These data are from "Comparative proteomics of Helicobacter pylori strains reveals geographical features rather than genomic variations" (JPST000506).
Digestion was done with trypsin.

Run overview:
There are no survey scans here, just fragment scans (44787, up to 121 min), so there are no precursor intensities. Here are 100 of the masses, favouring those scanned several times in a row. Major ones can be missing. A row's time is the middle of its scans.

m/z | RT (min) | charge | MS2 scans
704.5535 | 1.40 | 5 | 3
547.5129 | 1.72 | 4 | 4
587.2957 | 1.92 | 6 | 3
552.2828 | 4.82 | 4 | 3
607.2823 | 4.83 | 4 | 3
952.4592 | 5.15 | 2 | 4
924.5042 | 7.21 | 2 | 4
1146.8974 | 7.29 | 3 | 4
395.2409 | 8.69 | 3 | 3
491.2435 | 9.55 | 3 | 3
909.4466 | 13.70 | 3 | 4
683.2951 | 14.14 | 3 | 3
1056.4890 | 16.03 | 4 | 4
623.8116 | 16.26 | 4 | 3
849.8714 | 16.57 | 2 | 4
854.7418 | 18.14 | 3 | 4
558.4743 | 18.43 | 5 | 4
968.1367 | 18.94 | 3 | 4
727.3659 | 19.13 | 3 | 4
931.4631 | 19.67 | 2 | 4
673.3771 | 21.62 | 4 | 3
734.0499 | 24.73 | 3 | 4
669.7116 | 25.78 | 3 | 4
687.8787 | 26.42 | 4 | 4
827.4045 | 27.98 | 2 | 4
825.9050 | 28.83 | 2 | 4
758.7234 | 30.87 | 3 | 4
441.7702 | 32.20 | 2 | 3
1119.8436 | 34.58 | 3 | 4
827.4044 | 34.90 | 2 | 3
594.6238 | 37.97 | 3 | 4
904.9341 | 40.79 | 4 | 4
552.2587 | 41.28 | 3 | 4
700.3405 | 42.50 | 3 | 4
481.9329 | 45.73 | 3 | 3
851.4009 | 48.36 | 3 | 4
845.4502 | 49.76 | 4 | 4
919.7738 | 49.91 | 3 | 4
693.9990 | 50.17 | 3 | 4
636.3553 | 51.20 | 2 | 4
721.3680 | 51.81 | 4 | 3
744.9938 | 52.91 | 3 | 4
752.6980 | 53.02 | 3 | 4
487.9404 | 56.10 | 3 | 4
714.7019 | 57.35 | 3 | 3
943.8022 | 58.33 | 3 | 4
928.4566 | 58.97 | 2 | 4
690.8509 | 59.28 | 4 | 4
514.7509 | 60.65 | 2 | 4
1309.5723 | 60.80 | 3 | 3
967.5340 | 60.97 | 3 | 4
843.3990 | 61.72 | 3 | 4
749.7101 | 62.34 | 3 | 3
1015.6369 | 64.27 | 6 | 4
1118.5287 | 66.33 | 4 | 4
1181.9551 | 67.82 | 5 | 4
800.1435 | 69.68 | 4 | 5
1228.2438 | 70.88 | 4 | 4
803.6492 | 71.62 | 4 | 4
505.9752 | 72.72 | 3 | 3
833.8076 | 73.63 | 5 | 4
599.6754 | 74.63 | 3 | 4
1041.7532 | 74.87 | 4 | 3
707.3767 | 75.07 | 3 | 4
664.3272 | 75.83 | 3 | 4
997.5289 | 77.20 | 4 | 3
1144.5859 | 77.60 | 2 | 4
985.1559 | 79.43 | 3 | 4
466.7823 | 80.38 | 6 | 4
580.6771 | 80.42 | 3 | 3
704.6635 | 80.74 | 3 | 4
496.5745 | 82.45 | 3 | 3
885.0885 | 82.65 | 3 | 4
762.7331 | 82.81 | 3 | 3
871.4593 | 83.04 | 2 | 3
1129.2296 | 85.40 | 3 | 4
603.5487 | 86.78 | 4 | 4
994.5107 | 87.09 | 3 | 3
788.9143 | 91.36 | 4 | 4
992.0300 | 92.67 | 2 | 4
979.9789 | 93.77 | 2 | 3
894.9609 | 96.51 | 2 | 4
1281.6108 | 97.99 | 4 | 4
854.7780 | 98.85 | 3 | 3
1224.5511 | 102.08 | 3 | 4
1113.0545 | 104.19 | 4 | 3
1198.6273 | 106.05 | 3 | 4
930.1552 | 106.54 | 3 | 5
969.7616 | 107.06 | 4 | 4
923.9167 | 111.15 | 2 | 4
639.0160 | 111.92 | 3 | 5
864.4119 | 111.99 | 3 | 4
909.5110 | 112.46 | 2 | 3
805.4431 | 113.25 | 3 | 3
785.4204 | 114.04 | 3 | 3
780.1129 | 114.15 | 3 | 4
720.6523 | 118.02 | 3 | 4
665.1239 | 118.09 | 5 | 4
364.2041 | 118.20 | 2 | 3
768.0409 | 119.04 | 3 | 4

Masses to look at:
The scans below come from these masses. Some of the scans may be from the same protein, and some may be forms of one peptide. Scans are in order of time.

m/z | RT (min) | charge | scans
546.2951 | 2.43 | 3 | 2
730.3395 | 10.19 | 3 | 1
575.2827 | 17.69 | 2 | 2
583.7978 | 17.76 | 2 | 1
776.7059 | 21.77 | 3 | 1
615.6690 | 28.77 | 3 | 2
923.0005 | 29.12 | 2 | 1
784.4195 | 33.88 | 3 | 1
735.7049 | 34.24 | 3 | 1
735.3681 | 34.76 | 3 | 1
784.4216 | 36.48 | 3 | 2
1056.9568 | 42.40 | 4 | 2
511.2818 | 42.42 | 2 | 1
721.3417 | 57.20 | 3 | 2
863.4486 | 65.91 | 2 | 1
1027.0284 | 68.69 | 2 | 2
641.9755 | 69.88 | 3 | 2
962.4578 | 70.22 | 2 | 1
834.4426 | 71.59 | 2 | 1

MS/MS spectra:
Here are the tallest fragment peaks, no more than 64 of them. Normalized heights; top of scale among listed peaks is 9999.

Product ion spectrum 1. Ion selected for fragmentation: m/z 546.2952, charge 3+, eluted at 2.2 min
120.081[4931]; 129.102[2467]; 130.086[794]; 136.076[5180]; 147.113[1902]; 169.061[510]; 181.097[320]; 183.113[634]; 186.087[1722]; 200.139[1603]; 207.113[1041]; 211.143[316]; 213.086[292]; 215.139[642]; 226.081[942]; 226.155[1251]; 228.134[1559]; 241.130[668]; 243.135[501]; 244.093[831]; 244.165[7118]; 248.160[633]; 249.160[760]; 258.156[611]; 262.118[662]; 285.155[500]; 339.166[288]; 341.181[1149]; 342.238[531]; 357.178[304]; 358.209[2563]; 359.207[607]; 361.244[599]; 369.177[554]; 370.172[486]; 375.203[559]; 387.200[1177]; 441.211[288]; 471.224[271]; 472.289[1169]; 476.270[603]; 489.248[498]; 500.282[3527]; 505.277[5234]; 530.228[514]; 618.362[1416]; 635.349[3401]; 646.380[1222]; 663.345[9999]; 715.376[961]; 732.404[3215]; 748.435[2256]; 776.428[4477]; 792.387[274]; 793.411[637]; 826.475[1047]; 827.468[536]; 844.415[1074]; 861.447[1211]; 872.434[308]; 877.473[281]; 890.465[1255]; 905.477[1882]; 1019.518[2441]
Labelled peaks:
  147.113 y1 +K
  244.165 y2 +P
  358.209 y3 +N
  505.277 y4 +F
  618.362 y5 +I
  732.404 y6 +N
  861.447 y7 +E
  258.156 b2 +TR
  387.200 b3 +E
  500.282 b4 +L
  663.345 b5 +Y
  776.428 b6 +L
  905.477 b7 +E
  1019.518 b8 +N
  129.102 y1-H2O
  130.086 y1-NH3
  226.155 y2-H2O
  341.181 y3-NH3
  715.376 y6-NH3
  844.415 y7-NH3
  241.130 b2-NH3
  370.172 b3-NH3
  359.207 a3
  472.289 a4
  635.349 a5
  748.435 a6
  877.473 a7
  200.139 internal NI-CO
  215.139 internal EL-CO
  226.081 internal EN-H2O
  228.134 internal NI
  243.135 internal EL
  244.093 internal EN
  262.118 internal FN
  339.166 internal LEN-H2O
  357.178 internal LEN
  375.203 internal NIF
  489.248 internal NIFN
  120.081 F immonium
  136.076 Y immonium
Likeliest peptide: TRELYLENIFNPK (prob. 99%)
From: Phosphogluconate dehydratase (edd, P56111)

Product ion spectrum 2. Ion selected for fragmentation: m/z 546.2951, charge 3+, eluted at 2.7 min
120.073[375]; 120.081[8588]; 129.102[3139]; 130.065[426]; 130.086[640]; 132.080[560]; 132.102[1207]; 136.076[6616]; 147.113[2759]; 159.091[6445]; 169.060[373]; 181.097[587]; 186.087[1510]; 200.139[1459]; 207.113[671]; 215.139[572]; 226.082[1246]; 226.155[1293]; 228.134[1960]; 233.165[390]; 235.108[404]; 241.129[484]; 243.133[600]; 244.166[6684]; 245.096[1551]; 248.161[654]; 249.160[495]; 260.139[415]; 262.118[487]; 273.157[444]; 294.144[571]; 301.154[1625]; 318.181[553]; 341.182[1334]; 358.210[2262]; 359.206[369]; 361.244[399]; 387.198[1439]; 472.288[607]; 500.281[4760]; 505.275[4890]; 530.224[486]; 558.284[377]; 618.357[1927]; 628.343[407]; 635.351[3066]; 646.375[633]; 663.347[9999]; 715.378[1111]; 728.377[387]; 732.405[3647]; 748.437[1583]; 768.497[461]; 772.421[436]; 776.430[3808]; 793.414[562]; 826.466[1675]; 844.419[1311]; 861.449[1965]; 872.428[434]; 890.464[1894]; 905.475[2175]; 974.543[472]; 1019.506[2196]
Same precursor as scan 1. Recurring here: scan 1's b8, y1, y2, y3, y4, y5, y6 and y7.
Labelled peaks:
  147.113 y1 +K
  244.166 y2 +P
  358.210 y3 +N
  505.275 y4 +F
  618.357 y5 +I
  732.405 y6 +N
  861.449 y7 +E
  974.543 y8 +L
  387.198 b3 +TRE
  500.281 b4 +L
  663.347 b5 +Y
  776.430 b6 +L
  905.475 b7 +E
  1019.506 b8 +N
  129.102 y1-H2O
  130.086 y1-NH3
  226.155 y2-H2O
  341.182 y3-NH3
  715.378 y6-NH3
  844.419 y7-NH3
  241.129 b2-NH3
  558.284 b9-NH3^2
  359.206 a3
  472.288 a4
  635.351 a5
  748.437 a6
  200.139 internal NI-CO
  215.139 internal EL-CO
  228.134 internal NI
  243.133 internal EL
  262.118 internal FN
  120.081 F immonium
  136.076 Y immonium
Likeliest peptide: TRELYLENIFNPK (prob. 99%)
From: Phosphogluconate dehydratase (edd, P56111)

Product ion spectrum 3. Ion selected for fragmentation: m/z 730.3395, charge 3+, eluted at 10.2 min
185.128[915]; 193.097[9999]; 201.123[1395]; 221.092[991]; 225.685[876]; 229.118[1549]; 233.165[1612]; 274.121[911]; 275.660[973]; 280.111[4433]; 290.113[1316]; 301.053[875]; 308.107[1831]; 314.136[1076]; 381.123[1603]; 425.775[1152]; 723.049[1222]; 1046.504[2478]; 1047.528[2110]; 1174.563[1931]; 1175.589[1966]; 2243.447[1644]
Labelled peaks:
  1046.504 y8
  1174.563 y9 +Q
  221.092 b2 +GY
  381.123 b3 +C[+57.0215]
  193.097 a2
Likeliest peptide: GYC[+57.0215]FLC[+57.0215]TIQEENERLEK (prob. 90%)
From: ATP-dependent DNA helicase RecG (recG, A0A3N5DBW1)

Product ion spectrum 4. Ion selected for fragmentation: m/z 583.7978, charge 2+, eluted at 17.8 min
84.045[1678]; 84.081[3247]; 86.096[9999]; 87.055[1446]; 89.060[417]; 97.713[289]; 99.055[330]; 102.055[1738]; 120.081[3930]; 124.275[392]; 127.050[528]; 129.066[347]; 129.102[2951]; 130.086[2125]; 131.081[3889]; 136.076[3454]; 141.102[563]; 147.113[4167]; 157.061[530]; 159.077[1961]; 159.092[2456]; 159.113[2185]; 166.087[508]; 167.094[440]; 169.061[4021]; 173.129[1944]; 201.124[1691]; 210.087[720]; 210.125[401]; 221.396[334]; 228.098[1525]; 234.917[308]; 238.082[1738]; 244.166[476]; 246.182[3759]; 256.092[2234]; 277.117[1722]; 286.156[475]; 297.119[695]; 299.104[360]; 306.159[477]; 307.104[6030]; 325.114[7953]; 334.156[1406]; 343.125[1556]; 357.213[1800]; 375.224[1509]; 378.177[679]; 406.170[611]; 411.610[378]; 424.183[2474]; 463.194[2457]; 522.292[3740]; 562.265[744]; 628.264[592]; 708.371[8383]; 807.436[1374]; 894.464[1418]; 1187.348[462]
Labelled peaks:
  147.113 y1 +K
  246.182 y2 +V
  375.224 y3 +E
  522.292 y4 +F
  708.371 y5 +W
  807.436 y6 +V
  894.464 y7 +S
  129.102 y1-H2O
  130.086 y1-NH3
  357.213 y3-H2O
  169.061 b2-NH3
  256.092 b3-NH3
  343.125 b4-NH3
  628.264 b6-NH3
  463.194 internal WFE
  562.265 internal VWFE
  84.045 E-H2O immonium
  84.081 K-NH3 immonium
  87.055 N immonium
  102.055 E immonium
  120.081 F immonium
  159.092 W immonium
Likeliest peptide: ANSSVWFEVK (prob. 98%)
From: Polyisoprenoid-binding protein (HK440_07125, A0A0J8GYW4)

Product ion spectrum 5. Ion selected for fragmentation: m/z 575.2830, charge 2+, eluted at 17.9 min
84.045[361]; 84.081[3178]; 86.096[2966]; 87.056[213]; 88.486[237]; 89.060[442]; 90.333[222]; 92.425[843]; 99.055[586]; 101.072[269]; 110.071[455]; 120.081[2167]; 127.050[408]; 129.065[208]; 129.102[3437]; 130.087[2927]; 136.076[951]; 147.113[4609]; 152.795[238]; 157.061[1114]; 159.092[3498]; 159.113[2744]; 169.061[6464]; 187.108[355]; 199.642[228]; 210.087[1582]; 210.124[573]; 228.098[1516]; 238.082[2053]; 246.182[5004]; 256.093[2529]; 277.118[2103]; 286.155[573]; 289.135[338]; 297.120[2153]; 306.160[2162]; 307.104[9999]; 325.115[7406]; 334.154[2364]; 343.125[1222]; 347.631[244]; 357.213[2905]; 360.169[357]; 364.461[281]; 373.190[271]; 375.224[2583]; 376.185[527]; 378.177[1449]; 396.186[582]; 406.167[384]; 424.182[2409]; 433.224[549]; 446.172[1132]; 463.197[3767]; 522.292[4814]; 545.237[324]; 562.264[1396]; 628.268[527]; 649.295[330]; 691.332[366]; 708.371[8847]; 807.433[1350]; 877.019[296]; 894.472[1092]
Compared with scan 4, the neutral mass is about 17.03 Da lighter. The peaks in common include that scan's y1, y2, y3, y4, y5, y6 and y7.
Labelled peaks:
  147.113 y1 +K
  246.182 y2 +V
  375.224 y3 +E
  522.292 y4 +F
  708.371 y5 +W
  807.433 y6 +V
  894.472 y7 +S
  169.061 b2 +AN[-17.0265]
  256.093 b3 +S
  343.125 b4 +S
  628.268 b6 +VW
  129.102 y1-H2O
  130.087 y1-NH3
  357.213 y3-H2O
  238.082 b3-H2O
  325.115 b4-H2O
  424.182 b5-H2O
  228.098 a3
  159.113 internal SV-CO
  187.108 internal SV
  277.118 internal FE
  286.155 internal VW
  306.160 internal WF-CO
  334.154 internal WF
  373.190 internal SVW
  376.185 internal FEV
  433.224 internal VWF
  463.197 internal WFE
  562.264 internal VWFE
  84.045 E-H2O immonium
  84.081 K-NH3 immonium
  120.081 F immonium
  159.092 W immonium
Likeliest peptide: AN[-17.0265]SSVWFEVK (prob. 75%) / something unlisted (prob. 25%)
From: Polyisoprenoid-binding protein (HK440_07125, A0A0J8GYW4), if the peptide is right

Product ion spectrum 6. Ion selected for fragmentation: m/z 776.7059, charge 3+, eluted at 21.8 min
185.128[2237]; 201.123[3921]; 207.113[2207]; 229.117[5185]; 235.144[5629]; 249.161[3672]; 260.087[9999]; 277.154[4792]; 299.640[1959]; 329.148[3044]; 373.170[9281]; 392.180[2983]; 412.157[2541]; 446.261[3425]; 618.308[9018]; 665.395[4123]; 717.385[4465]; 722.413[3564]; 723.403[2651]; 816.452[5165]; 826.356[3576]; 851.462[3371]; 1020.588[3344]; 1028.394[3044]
Labelled peaks:
  446.261 y4
  722.413 y6 +YI
  851.462 y7 +E
  260.087 b3 +SGD
  373.170 b4 +L
  201.123 y2-NH3
  392.180 internal YID
Likeliest peptide: SGDLLQGGEQSGNSFEYIDLAK (prob. 60%) / something unlisted (prob. 40%)
From: ATP-dependent DNA helicase RecG (recG, A0A3N5DBW1), if the peptide is right

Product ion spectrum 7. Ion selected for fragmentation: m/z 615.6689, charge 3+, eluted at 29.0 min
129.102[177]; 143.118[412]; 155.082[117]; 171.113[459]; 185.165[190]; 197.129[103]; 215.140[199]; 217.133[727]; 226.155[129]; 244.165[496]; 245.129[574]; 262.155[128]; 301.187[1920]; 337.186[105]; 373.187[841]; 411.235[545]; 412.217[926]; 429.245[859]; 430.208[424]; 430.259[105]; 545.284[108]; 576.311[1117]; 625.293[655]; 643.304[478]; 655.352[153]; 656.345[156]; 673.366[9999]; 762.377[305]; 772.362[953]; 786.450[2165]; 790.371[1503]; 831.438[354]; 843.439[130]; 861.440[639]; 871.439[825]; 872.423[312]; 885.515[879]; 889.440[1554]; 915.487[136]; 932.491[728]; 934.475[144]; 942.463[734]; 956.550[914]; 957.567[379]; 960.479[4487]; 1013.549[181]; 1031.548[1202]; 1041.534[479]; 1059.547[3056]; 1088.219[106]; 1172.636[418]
Labelled peaks:
  244.165 y2 +PK
  301.187 y3 +G
  429.245 y4 +Q
  576.311 y5 +F
  673.366 y6 +P
  337.186 y6^2
  786.450 y7 +L
  885.515 y8 +V
  956.550 y9 +A
  643.304 b5
  790.371 b6 +F
  889.440 b7 +V
  960.479 b8 +A
  1059.547 b9 +V
  1172.636 b10 +L
  129.102 y1-H2O
  226.155 y2-H2O
  411.235 y4-H2O
  412.217 y4-NH3
  656.345 y6-NH3
  625.293 b5-H2O
  772.362 b6-H2O
  942.463 b8-H2O
  1041.534 b9-H2O
  215.140 a2
  762.377 a6
  861.440 a7
  1031.548 a9
  143.118 internal VA-CO
  155.082 internal GP
  171.113 internal VA
  217.133 internal PF-CO
  245.129 internal PF
  373.187 internal PFQ
  430.208 internal PFQG
Likeliest peptide: ELERDFVAVLPFQGPK (prob. 99%)
From: Phosphogluconate dehydratase (edd, P56111)

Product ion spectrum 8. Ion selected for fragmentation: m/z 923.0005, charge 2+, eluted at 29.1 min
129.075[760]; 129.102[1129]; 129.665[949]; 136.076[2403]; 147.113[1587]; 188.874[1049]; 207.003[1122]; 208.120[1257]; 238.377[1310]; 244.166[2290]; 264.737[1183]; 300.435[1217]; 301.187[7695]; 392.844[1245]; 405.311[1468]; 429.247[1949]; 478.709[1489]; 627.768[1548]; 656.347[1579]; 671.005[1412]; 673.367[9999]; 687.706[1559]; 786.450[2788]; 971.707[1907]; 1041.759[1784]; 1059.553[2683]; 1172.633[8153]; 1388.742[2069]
The same neutral mass as scan 7, in a different charge state and at about the same time. The peaks in common include that scan's b9, b10, y2, y3, y4, y6 and y7.
Labelled peaks:
  147.113 y1 +K
  244.166 y2 +P
  301.187 y3 +G
  429.247 y4 +Q
  673.367 y6 +PF
  786.450 y7 +L
  1059.553 b9
  1172.633 b10 +L
  129.102 y1-H2O
  656.347 y6-NH3
Likeliest peptide: ELERDFVAVLPFQGPK (prob. 90%)
From: Phosphogluconate dehydratase (edd, P56111)

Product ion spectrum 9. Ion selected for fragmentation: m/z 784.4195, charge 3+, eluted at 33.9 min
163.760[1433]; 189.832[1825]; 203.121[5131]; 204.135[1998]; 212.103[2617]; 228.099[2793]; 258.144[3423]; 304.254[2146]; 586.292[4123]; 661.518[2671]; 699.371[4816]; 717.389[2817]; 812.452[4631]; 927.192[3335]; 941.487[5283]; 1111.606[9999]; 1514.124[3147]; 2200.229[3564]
Labelled peaks:
  1111.606 y10
  586.292 b5
  699.371 b6 +L
  812.452 b7 +I
  941.487 b8 +E
  258.144 y2-H2O
  212.103 internal PN
Likeliest peptide: [+57.0215]-IKDGDLIELDAPNNALNVLEK (prob. 35%) / something unlisted (prob. 65%)
From: Phosphogluconate dehydratase (edd, P56111), if the peptide is right

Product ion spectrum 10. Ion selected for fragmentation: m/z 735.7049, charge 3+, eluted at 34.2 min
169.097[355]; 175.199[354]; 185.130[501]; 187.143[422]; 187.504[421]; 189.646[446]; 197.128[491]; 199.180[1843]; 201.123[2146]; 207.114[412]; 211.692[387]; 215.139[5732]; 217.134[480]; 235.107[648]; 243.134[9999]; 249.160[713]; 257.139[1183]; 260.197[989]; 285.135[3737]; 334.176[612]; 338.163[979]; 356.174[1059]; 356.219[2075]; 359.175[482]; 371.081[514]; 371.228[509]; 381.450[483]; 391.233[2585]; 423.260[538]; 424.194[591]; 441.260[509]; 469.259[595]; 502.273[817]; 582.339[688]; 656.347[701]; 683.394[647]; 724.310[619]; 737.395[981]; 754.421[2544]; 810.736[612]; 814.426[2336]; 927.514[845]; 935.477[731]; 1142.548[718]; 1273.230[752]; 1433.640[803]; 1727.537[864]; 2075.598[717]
Labelled peaks:
  391.233 y3 +PFK
  656.347 y5 +HQ
  814.426 y7 +SA
  927.514 y8 +L
  285.135 b2 +HF
  356.174 b3 +A
  469.259 b4 +I
  582.339 b5 +I
  683.394 b6 +T
  754.421 b7 +A
  502.273 y4-NH3
  1433.640 y12-NH3
  338.163 b3-H2O
  257.139 a2
  441.260 a4
  424.194 internal SAHQ
Likeliest peptide: HFAIITAYNDMLSAHQPFK picked at isotope +1 (prob. 99%)
From: Phosphogluconate dehydratase (edd, P56111)

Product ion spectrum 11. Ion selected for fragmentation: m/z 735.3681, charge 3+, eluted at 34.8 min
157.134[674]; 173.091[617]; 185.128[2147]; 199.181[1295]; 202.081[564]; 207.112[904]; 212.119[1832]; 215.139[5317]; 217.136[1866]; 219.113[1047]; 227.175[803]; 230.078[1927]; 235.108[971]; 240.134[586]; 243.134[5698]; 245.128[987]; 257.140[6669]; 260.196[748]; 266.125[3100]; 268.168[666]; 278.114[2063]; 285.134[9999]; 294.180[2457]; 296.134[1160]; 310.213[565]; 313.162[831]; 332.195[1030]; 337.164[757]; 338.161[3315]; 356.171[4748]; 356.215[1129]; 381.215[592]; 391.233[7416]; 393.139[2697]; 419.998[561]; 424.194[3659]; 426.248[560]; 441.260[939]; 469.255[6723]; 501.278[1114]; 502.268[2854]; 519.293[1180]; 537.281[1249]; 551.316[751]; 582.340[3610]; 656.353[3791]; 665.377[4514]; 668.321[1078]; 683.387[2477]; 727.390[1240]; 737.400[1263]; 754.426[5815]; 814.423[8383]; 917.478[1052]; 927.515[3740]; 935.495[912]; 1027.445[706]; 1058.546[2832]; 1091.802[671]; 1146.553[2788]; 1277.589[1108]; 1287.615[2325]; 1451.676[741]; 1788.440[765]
Labelled peaks:
  294.180 y2 +FK
  391.233 y3 +P
  519.293 y4 +Q
  656.353 y5 +H
  727.390 y6 +A
  814.423 y7 +S
  927.515 y8 +L
  1058.546 y9 +M
  1287.615 y11 +ND
  285.134 b2 +HF
  356.171 b3 +A
  469.255 b4 +I
  582.340 b5 +I
  683.387 b6 +T
  754.426 b7 +A
  917.478 b8 +Y
  1146.553 b10 +ND
  1277.589 b11 +M
  501.278 y4-H2O
  502.268 y4-NH3
  338.161 b3-H2O
  665.377 b6-H2O
  257.140 a2
  441.260 a4
  157.134 internal AI-CO
  173.091 internal TA
  185.128 internal AI
  199.181 internal II-CO
  202.081 internal ND-CO
  207.112 internal AY-CO
  215.139 internal IT
  217.136 internal PF-CO
  219.113 internal FA
  227.175 internal II
  230.078 internal ND
  235.108 internal AY
  245.128 internal PF
  266.125 internal HQ
  278.114 internal YN
  296.134 internal SAH
  332.195 internal FAI
  337.164 internal AHQ
  393.139 internal YND
  424.194 internal SAHQ
Likeliest peptide: HFAIITAYNDMLSAHQPFK (prob. 99%)
From: Phosphogluconate dehydratase (edd, P56111)

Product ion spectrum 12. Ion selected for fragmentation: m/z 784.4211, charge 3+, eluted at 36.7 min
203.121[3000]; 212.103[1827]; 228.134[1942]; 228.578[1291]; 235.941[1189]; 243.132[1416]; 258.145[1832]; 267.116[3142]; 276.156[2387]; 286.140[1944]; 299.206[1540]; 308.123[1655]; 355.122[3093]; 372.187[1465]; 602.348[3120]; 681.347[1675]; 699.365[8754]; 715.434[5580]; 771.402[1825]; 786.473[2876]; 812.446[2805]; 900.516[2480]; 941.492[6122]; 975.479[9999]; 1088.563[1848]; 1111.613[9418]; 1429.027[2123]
Labelled peaks:
  276.156 y2 +EK
  602.348 y5 +NVL
  715.434 y6 +L
  786.473 y7 +A
  900.516 y8 +N
  1111.613 y10 +PN
  299.206 b2 +[+57.0215]-IK
  699.365 b6
  812.446 b7 +I
  941.492 b8 +E
  258.145 y2-H2O
  681.347 b6-H2O
  212.103 internal PN
  228.134 internal LN
  243.132 internal IE
  286.140 internal GDL
Likeliest peptide: [+57.0215]-IKDGDLIELDAPNNALNVLEK (prob. 65%) / IK[+57.0215]DGDLIELDAPNNALNVLEK (prob. 10%) / something unlisted (prob. 25%)
From: Phosphogluconate dehydratase (edd, P56111), if the peptide is right

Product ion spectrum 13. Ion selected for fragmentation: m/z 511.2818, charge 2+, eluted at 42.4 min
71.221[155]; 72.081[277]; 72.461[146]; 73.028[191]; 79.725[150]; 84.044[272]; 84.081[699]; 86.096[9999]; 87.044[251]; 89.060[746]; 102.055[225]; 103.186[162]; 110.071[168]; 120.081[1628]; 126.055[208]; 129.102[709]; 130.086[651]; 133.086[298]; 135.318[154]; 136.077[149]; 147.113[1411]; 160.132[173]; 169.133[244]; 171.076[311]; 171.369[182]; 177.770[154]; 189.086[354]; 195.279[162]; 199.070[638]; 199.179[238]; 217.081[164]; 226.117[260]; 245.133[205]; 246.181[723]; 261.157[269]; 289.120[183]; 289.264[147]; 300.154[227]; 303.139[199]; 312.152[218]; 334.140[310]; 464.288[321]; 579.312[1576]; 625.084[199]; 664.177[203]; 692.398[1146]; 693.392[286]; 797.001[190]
Labelled peaks:
  147.113 y1 +K
  246.181 y2 +V
  464.288 y4 +AF
  579.312 y5 +D
  692.398 y6 +L
  217.081 b2 +ES
  129.102 y1-H2O
  130.086 y1-NH3
  199.070 b2-H2O
  312.152 b3-H2O
  102.055 a1
  189.086 a2
  300.154 internal LDA
  334.140 internal DAF
  72.081 V immonium
  84.044 E-H2O immonium
  84.081 K-NH3 immonium
  86.096 L/I immonium
  120.081 F immonium
Likeliest peptide: ESLLDAFVK (prob. 99%)
From: Heat-inducible transcription repressor HrcA (hrcA, O24933)

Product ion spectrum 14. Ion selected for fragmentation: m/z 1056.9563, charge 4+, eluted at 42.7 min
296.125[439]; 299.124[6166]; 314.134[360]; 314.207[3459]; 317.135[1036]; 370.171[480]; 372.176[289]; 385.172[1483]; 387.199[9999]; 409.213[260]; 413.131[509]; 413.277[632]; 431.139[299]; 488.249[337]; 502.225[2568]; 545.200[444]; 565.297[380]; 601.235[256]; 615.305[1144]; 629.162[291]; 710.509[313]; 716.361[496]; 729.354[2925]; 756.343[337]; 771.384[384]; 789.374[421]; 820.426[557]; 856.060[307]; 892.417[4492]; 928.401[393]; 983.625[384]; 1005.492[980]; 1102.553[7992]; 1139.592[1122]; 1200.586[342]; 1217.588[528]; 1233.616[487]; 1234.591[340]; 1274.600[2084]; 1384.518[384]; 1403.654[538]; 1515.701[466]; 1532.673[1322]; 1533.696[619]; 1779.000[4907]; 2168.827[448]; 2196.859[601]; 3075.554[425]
Labelled peaks:
  387.199 y3 +PDR
  502.225 y4 +D
  615.305 y5 +I
  729.354 y6 +N
  892.417 y7 +Y
  1005.492 y8 +I
  1102.553 y9 +P
  1217.588 y10 +D
  1274.600 y11 +G
  1403.654 y12 +E
  1532.673 y13 +E
  314.207 b3 +SLL
  413.277 b4 +V
  771.384 b7 +NDE
  370.171 y3-NH3
  296.125 internal PSE-H2O
  314.134 internal PSE
  372.176 internal IEE
  385.172 internal PSEA
  431.139 internal EEGD
  488.249 internal PIYN
  716.361 internal PIYNID
Likeliest peptide: SLLVNDEC[+57.0215]IAC[+57.0215]DAC[+57.0215]REEC[+57.0215]PSEAIEEGDPIYNIDPDR (prob. 90%)
From: Ferredoxin (AA973_01365, A0A1A9H969)

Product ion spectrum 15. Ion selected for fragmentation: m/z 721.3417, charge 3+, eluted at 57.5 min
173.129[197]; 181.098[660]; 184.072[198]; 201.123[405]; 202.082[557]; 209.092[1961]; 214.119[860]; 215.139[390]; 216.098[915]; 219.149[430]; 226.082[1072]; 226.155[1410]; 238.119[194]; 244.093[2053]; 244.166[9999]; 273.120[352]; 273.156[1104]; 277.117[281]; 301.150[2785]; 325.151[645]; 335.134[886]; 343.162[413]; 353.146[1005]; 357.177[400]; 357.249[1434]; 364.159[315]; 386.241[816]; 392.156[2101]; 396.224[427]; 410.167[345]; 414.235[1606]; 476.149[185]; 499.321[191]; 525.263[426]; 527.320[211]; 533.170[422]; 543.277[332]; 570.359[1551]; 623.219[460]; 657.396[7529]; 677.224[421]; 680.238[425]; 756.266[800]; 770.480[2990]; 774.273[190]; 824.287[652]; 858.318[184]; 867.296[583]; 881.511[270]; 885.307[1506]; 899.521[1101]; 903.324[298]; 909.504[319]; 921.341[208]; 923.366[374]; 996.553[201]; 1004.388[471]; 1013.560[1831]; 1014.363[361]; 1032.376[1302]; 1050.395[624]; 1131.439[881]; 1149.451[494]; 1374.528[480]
Labelled peaks: -
Likeliest peptide: not identified

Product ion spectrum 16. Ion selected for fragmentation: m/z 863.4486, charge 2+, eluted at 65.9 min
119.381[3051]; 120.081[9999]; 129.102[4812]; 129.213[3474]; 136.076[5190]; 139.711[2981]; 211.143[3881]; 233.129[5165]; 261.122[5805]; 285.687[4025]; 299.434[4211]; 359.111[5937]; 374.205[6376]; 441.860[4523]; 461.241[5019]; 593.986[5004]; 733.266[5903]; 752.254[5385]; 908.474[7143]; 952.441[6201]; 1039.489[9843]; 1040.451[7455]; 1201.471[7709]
Labelled peaks:
  952.441 y8
  1039.489 y9 +S
  211.143 b2 +IP
  374.205 b3 +Y
  129.102 y1-H2O
  461.241 internal PYLS
  120.081 F immonium
  136.076 Y immonium
Likeliest peptide: IPYLSLSEGASFWQK (prob. 90%)
From: ATP-dependent DNA helicase RecG (recG, A0A3N5DBW1)

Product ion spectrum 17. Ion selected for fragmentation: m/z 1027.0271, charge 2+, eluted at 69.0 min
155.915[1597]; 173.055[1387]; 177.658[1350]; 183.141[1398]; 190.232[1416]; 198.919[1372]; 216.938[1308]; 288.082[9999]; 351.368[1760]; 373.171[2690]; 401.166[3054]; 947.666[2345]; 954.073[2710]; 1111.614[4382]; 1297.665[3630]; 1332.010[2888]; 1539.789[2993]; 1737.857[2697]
Labelled peaks:
  1111.614 y10
  1297.665 y12 +DA
  1539.789 y14 +EL
  173.055 b2 +DG
  288.082 b3 +D
  401.166 b4 +L
  373.171 a4
Likeliest peptide: DGDLIELDAPNNALNVLEK (prob. 90%)
From: Phosphogluconate dehydratase (edd, P56111)

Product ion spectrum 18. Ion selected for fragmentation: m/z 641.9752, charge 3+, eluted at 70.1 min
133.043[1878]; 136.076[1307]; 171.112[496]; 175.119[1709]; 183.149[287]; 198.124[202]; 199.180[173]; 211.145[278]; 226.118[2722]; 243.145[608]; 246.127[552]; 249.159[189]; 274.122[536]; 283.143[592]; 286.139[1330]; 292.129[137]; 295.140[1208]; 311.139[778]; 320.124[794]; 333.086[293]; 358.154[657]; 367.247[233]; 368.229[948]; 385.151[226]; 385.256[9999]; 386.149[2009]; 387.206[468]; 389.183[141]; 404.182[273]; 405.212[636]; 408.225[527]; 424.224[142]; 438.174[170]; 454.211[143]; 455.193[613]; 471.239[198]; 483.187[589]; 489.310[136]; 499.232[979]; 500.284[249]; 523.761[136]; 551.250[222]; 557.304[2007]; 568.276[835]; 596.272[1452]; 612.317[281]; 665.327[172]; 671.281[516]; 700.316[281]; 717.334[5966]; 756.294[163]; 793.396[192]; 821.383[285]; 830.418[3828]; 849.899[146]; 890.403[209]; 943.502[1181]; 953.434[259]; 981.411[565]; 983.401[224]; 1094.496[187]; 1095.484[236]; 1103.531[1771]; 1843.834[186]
Labelled peaks:
  175.119 y1 +R
  385.256 y3 +PL
  500.284 y4 +D
  557.304 y5 +G
  717.334 y6 +C[+57.0215]
  830.418 y7 +L
  943.502 y8 +L
  1103.531 y9 +C[+57.0215]
  171.112 b2 +IG
  286.139 b3 +D
  596.272 b5 +FY
  821.383 b7 +PQ
  981.411 b8 +C[+57.0215]
  1094.496 b9 +L
  367.247 y3-H2O
  368.229 y3-NH3
  568.276 a5
  183.149 internal PL-CO
  198.124 internal PQ-CO
  211.145 internal PL
  226.118 internal PQ
  246.127 internal C[+57.0215]L-CO
  274.122 internal C[+57.0215]L
  283.143 internal FY-CO
  311.139 internal FY
  320.124 internal GDF
  333.086 internal C[+57.0215]GD
  386.149 internal PQC[+57.0215]
  387.206 internal C[+57.0215]LL
  389.183 internal YPQ
  483.187 internal GDFY
  499.232 internal PQC[+57.0215]L
  612.317 internal PQC[+57.0215]LL
  133.043 C(cam) immonium
  136.076 Y immonium
Likeliest peptide: IGDFYPQC[+57.0215]LLC[+57.0215]GDPLR (prob. 99%)
From: Uridine phosphorylase (deoD, A0A377RVN8)

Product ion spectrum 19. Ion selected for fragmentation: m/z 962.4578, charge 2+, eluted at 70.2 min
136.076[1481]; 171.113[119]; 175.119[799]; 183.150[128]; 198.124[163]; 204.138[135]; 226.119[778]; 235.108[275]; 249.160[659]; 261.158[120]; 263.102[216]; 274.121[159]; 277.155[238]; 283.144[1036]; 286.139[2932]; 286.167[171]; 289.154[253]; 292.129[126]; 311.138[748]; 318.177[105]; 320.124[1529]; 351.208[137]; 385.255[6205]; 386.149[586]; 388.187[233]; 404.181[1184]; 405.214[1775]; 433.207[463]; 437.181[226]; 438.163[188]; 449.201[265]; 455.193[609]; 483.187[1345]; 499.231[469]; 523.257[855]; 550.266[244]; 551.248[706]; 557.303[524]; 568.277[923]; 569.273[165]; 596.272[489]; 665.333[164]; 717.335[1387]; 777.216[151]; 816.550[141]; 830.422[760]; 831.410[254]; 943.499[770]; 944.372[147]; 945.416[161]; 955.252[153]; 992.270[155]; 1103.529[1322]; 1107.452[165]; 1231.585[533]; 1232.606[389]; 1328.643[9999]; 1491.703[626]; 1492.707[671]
The same neutral mass as scan 18, at another charge and at about the same time. The peaks in common include scan 18's b5, y1, y3, y5, y6, y7, y8 and y9.
Labelled peaks:
  175.119 y1 +R
  385.255 y3 +PL
  557.303 y5 +GD
  717.335 y6 +C[+57.0215]
  830.422 y7 +L
  943.499 y8 +L
  1103.529 y9 +C[+57.0215]
  1231.585 y10 +Q
  1328.643 y11 +P
  1491.703 y12 +Y
  171.113 b2 +IG
  286.139 b3 +D
  433.207 b4 +F
  596.272 b5 +Y
  405.214 a4
  568.277 a5
  198.124 internal PQ-CO
  226.119 internal PQ
  235.108 internal DF-CO
  263.102 internal DF
  274.121 internal C[+57.0215]L
  283.144 internal FY-CO
  311.138 internal FY
  320.124 internal GDF
  386.149 internal PQC[+57.0215]
  483.187 internal GDFY
  499.231 internal PQC[+57.0215]L
  136.076 Y immonium
  1492.707 y12 M+1
Likeliest peptide: IGDFYPQC[+57.0215]LLC[+57.0215]GDPLR (prob. 99%)
From: Uridine phosphorylase (deoD, A0A377RVN8)

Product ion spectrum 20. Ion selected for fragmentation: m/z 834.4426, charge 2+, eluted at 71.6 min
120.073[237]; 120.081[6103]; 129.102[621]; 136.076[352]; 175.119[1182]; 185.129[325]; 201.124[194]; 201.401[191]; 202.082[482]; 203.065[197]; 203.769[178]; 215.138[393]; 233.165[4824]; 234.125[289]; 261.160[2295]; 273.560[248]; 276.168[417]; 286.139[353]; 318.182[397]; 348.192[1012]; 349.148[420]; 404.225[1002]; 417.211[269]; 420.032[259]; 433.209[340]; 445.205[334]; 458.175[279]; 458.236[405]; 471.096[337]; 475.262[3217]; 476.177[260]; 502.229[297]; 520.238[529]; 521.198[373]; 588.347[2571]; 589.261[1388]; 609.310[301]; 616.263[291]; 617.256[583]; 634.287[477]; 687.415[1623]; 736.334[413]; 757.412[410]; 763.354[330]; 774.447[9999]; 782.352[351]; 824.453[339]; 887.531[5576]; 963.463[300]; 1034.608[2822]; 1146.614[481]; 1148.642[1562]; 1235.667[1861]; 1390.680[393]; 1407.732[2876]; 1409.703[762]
Labelled peaks:
  175.119 y1 +R
  276.168 y2 +T
  404.225 y3 +Q
  475.262 y4 +A
  588.347 y5 +I
  687.415 y6 +V
  774.447 y7 +S
  887.531 y8 +I
  1034.608 y9 +F
  1148.642 y10 +N
  1235.667 y11 +S
  1407.732 y13 +GD
  261.160 b2 +FL
  318.182 b3 +G
  433.209 b4 +D
  520.238 b5 +S
  634.287 b6 +N
  458.236 y4-NH3
  502.229 b5-H2O
  617.256 b6-NH3
  963.463 b9-H2O
  233.165 a2
  185.129 internal IA
  201.124 internal IS
  202.082 internal SN
  203.065 internal DS
  286.139 internal LGD
  348.192 internal FIS
  349.148 internal SNF
  120.081 F immonium
Likeliest peptide: FLGDSNFISVIAQTR (prob. 99%)
From: HIT domain-containing protein (HG562_03240, A0AAE7P915)

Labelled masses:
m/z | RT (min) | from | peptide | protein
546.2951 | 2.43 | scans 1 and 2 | TRELYLENIFNPK | edd
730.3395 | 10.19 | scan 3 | GYC[+57.0215]FLC[+57.0215]TIQEENERLEK | recG
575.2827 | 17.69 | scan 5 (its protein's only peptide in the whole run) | AN[-17.0265]SSVWFEVK (uncertain) | Polyisoprenoid-binding protein (A0A0J8GYW4), if the peptide is right (rests on one peptide)
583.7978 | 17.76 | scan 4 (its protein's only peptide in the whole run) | ANSSVWFEVK | Polyisoprenoid-binding protein (A0A0J8GYW4) (rests on one peptide)
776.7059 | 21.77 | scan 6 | SGDLLQGGEQSGNSFEYIDLAK (uncertain) | recG, if the peptide is right
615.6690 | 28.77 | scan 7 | ELERDFVAVLPFQGPK | edd
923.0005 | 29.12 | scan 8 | ELERDFVAVLPFQGPK | edd
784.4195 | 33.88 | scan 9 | [+57.0215]-IKDGDLIELDAPNNALNVLEK (only a guess) | edd, if the peptide is right
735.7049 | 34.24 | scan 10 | HFAIITAYNDMLSAHQPFK picked at isotope +1 | edd
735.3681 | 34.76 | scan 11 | HFAIITAYNDMLSAHQPFK | edd
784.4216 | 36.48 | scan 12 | [+57.0215]-IKDGDLIELDAPNNALNVLEK (uncertain) | edd, if the peptide is right
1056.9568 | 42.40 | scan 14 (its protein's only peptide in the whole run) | SLLVNDEC[+57.0215]IAC[+57.0215]DAC[+57.0215]REEC[+57.0215]PSEAIEEGDPIYNIDPDR | Ferredoxin (A0A1A9H969) (rests on one peptide)
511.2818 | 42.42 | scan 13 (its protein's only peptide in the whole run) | ESLLDAFVK | hrcA (rests on one peptide)
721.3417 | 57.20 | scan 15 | unlabelled | -
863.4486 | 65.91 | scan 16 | IPYLSLSEGASFWQK | recG
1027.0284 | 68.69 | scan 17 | DGDLIELDAPNNALNVLEK | edd
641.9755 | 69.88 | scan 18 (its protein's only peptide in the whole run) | IGDFYPQC[+57.0215]LLC[+57.0215]GDPLR | deoD (rests on one peptide)
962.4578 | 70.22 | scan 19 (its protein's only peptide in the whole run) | IGDFYPQC[+57.0215]LLC[+57.0215]GDPLR | deoD (rests on one peptide)
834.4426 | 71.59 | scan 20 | FLGDSNFISVIAQTR | HIT domain-containing protein (A0AAE7P915)

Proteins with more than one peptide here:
- Scans 1, 2, 7, 8, 10, 11 and 17: 4 peptides of Phosphogluconate dehydratase (edd, P56111). These scans cover residues 20-32, 67-85, 464-479 and 539-557 of its 608 residues. Scans 9 and 12 may belong here too.
- Scans 3 and 16: 2 peptides of ATP-dependent DNA helicase RecG (recG, A0A3N5DBW1). These scans cover residues 453-467 and 541-557 of its 623 residues. Scan 6 may belong here too.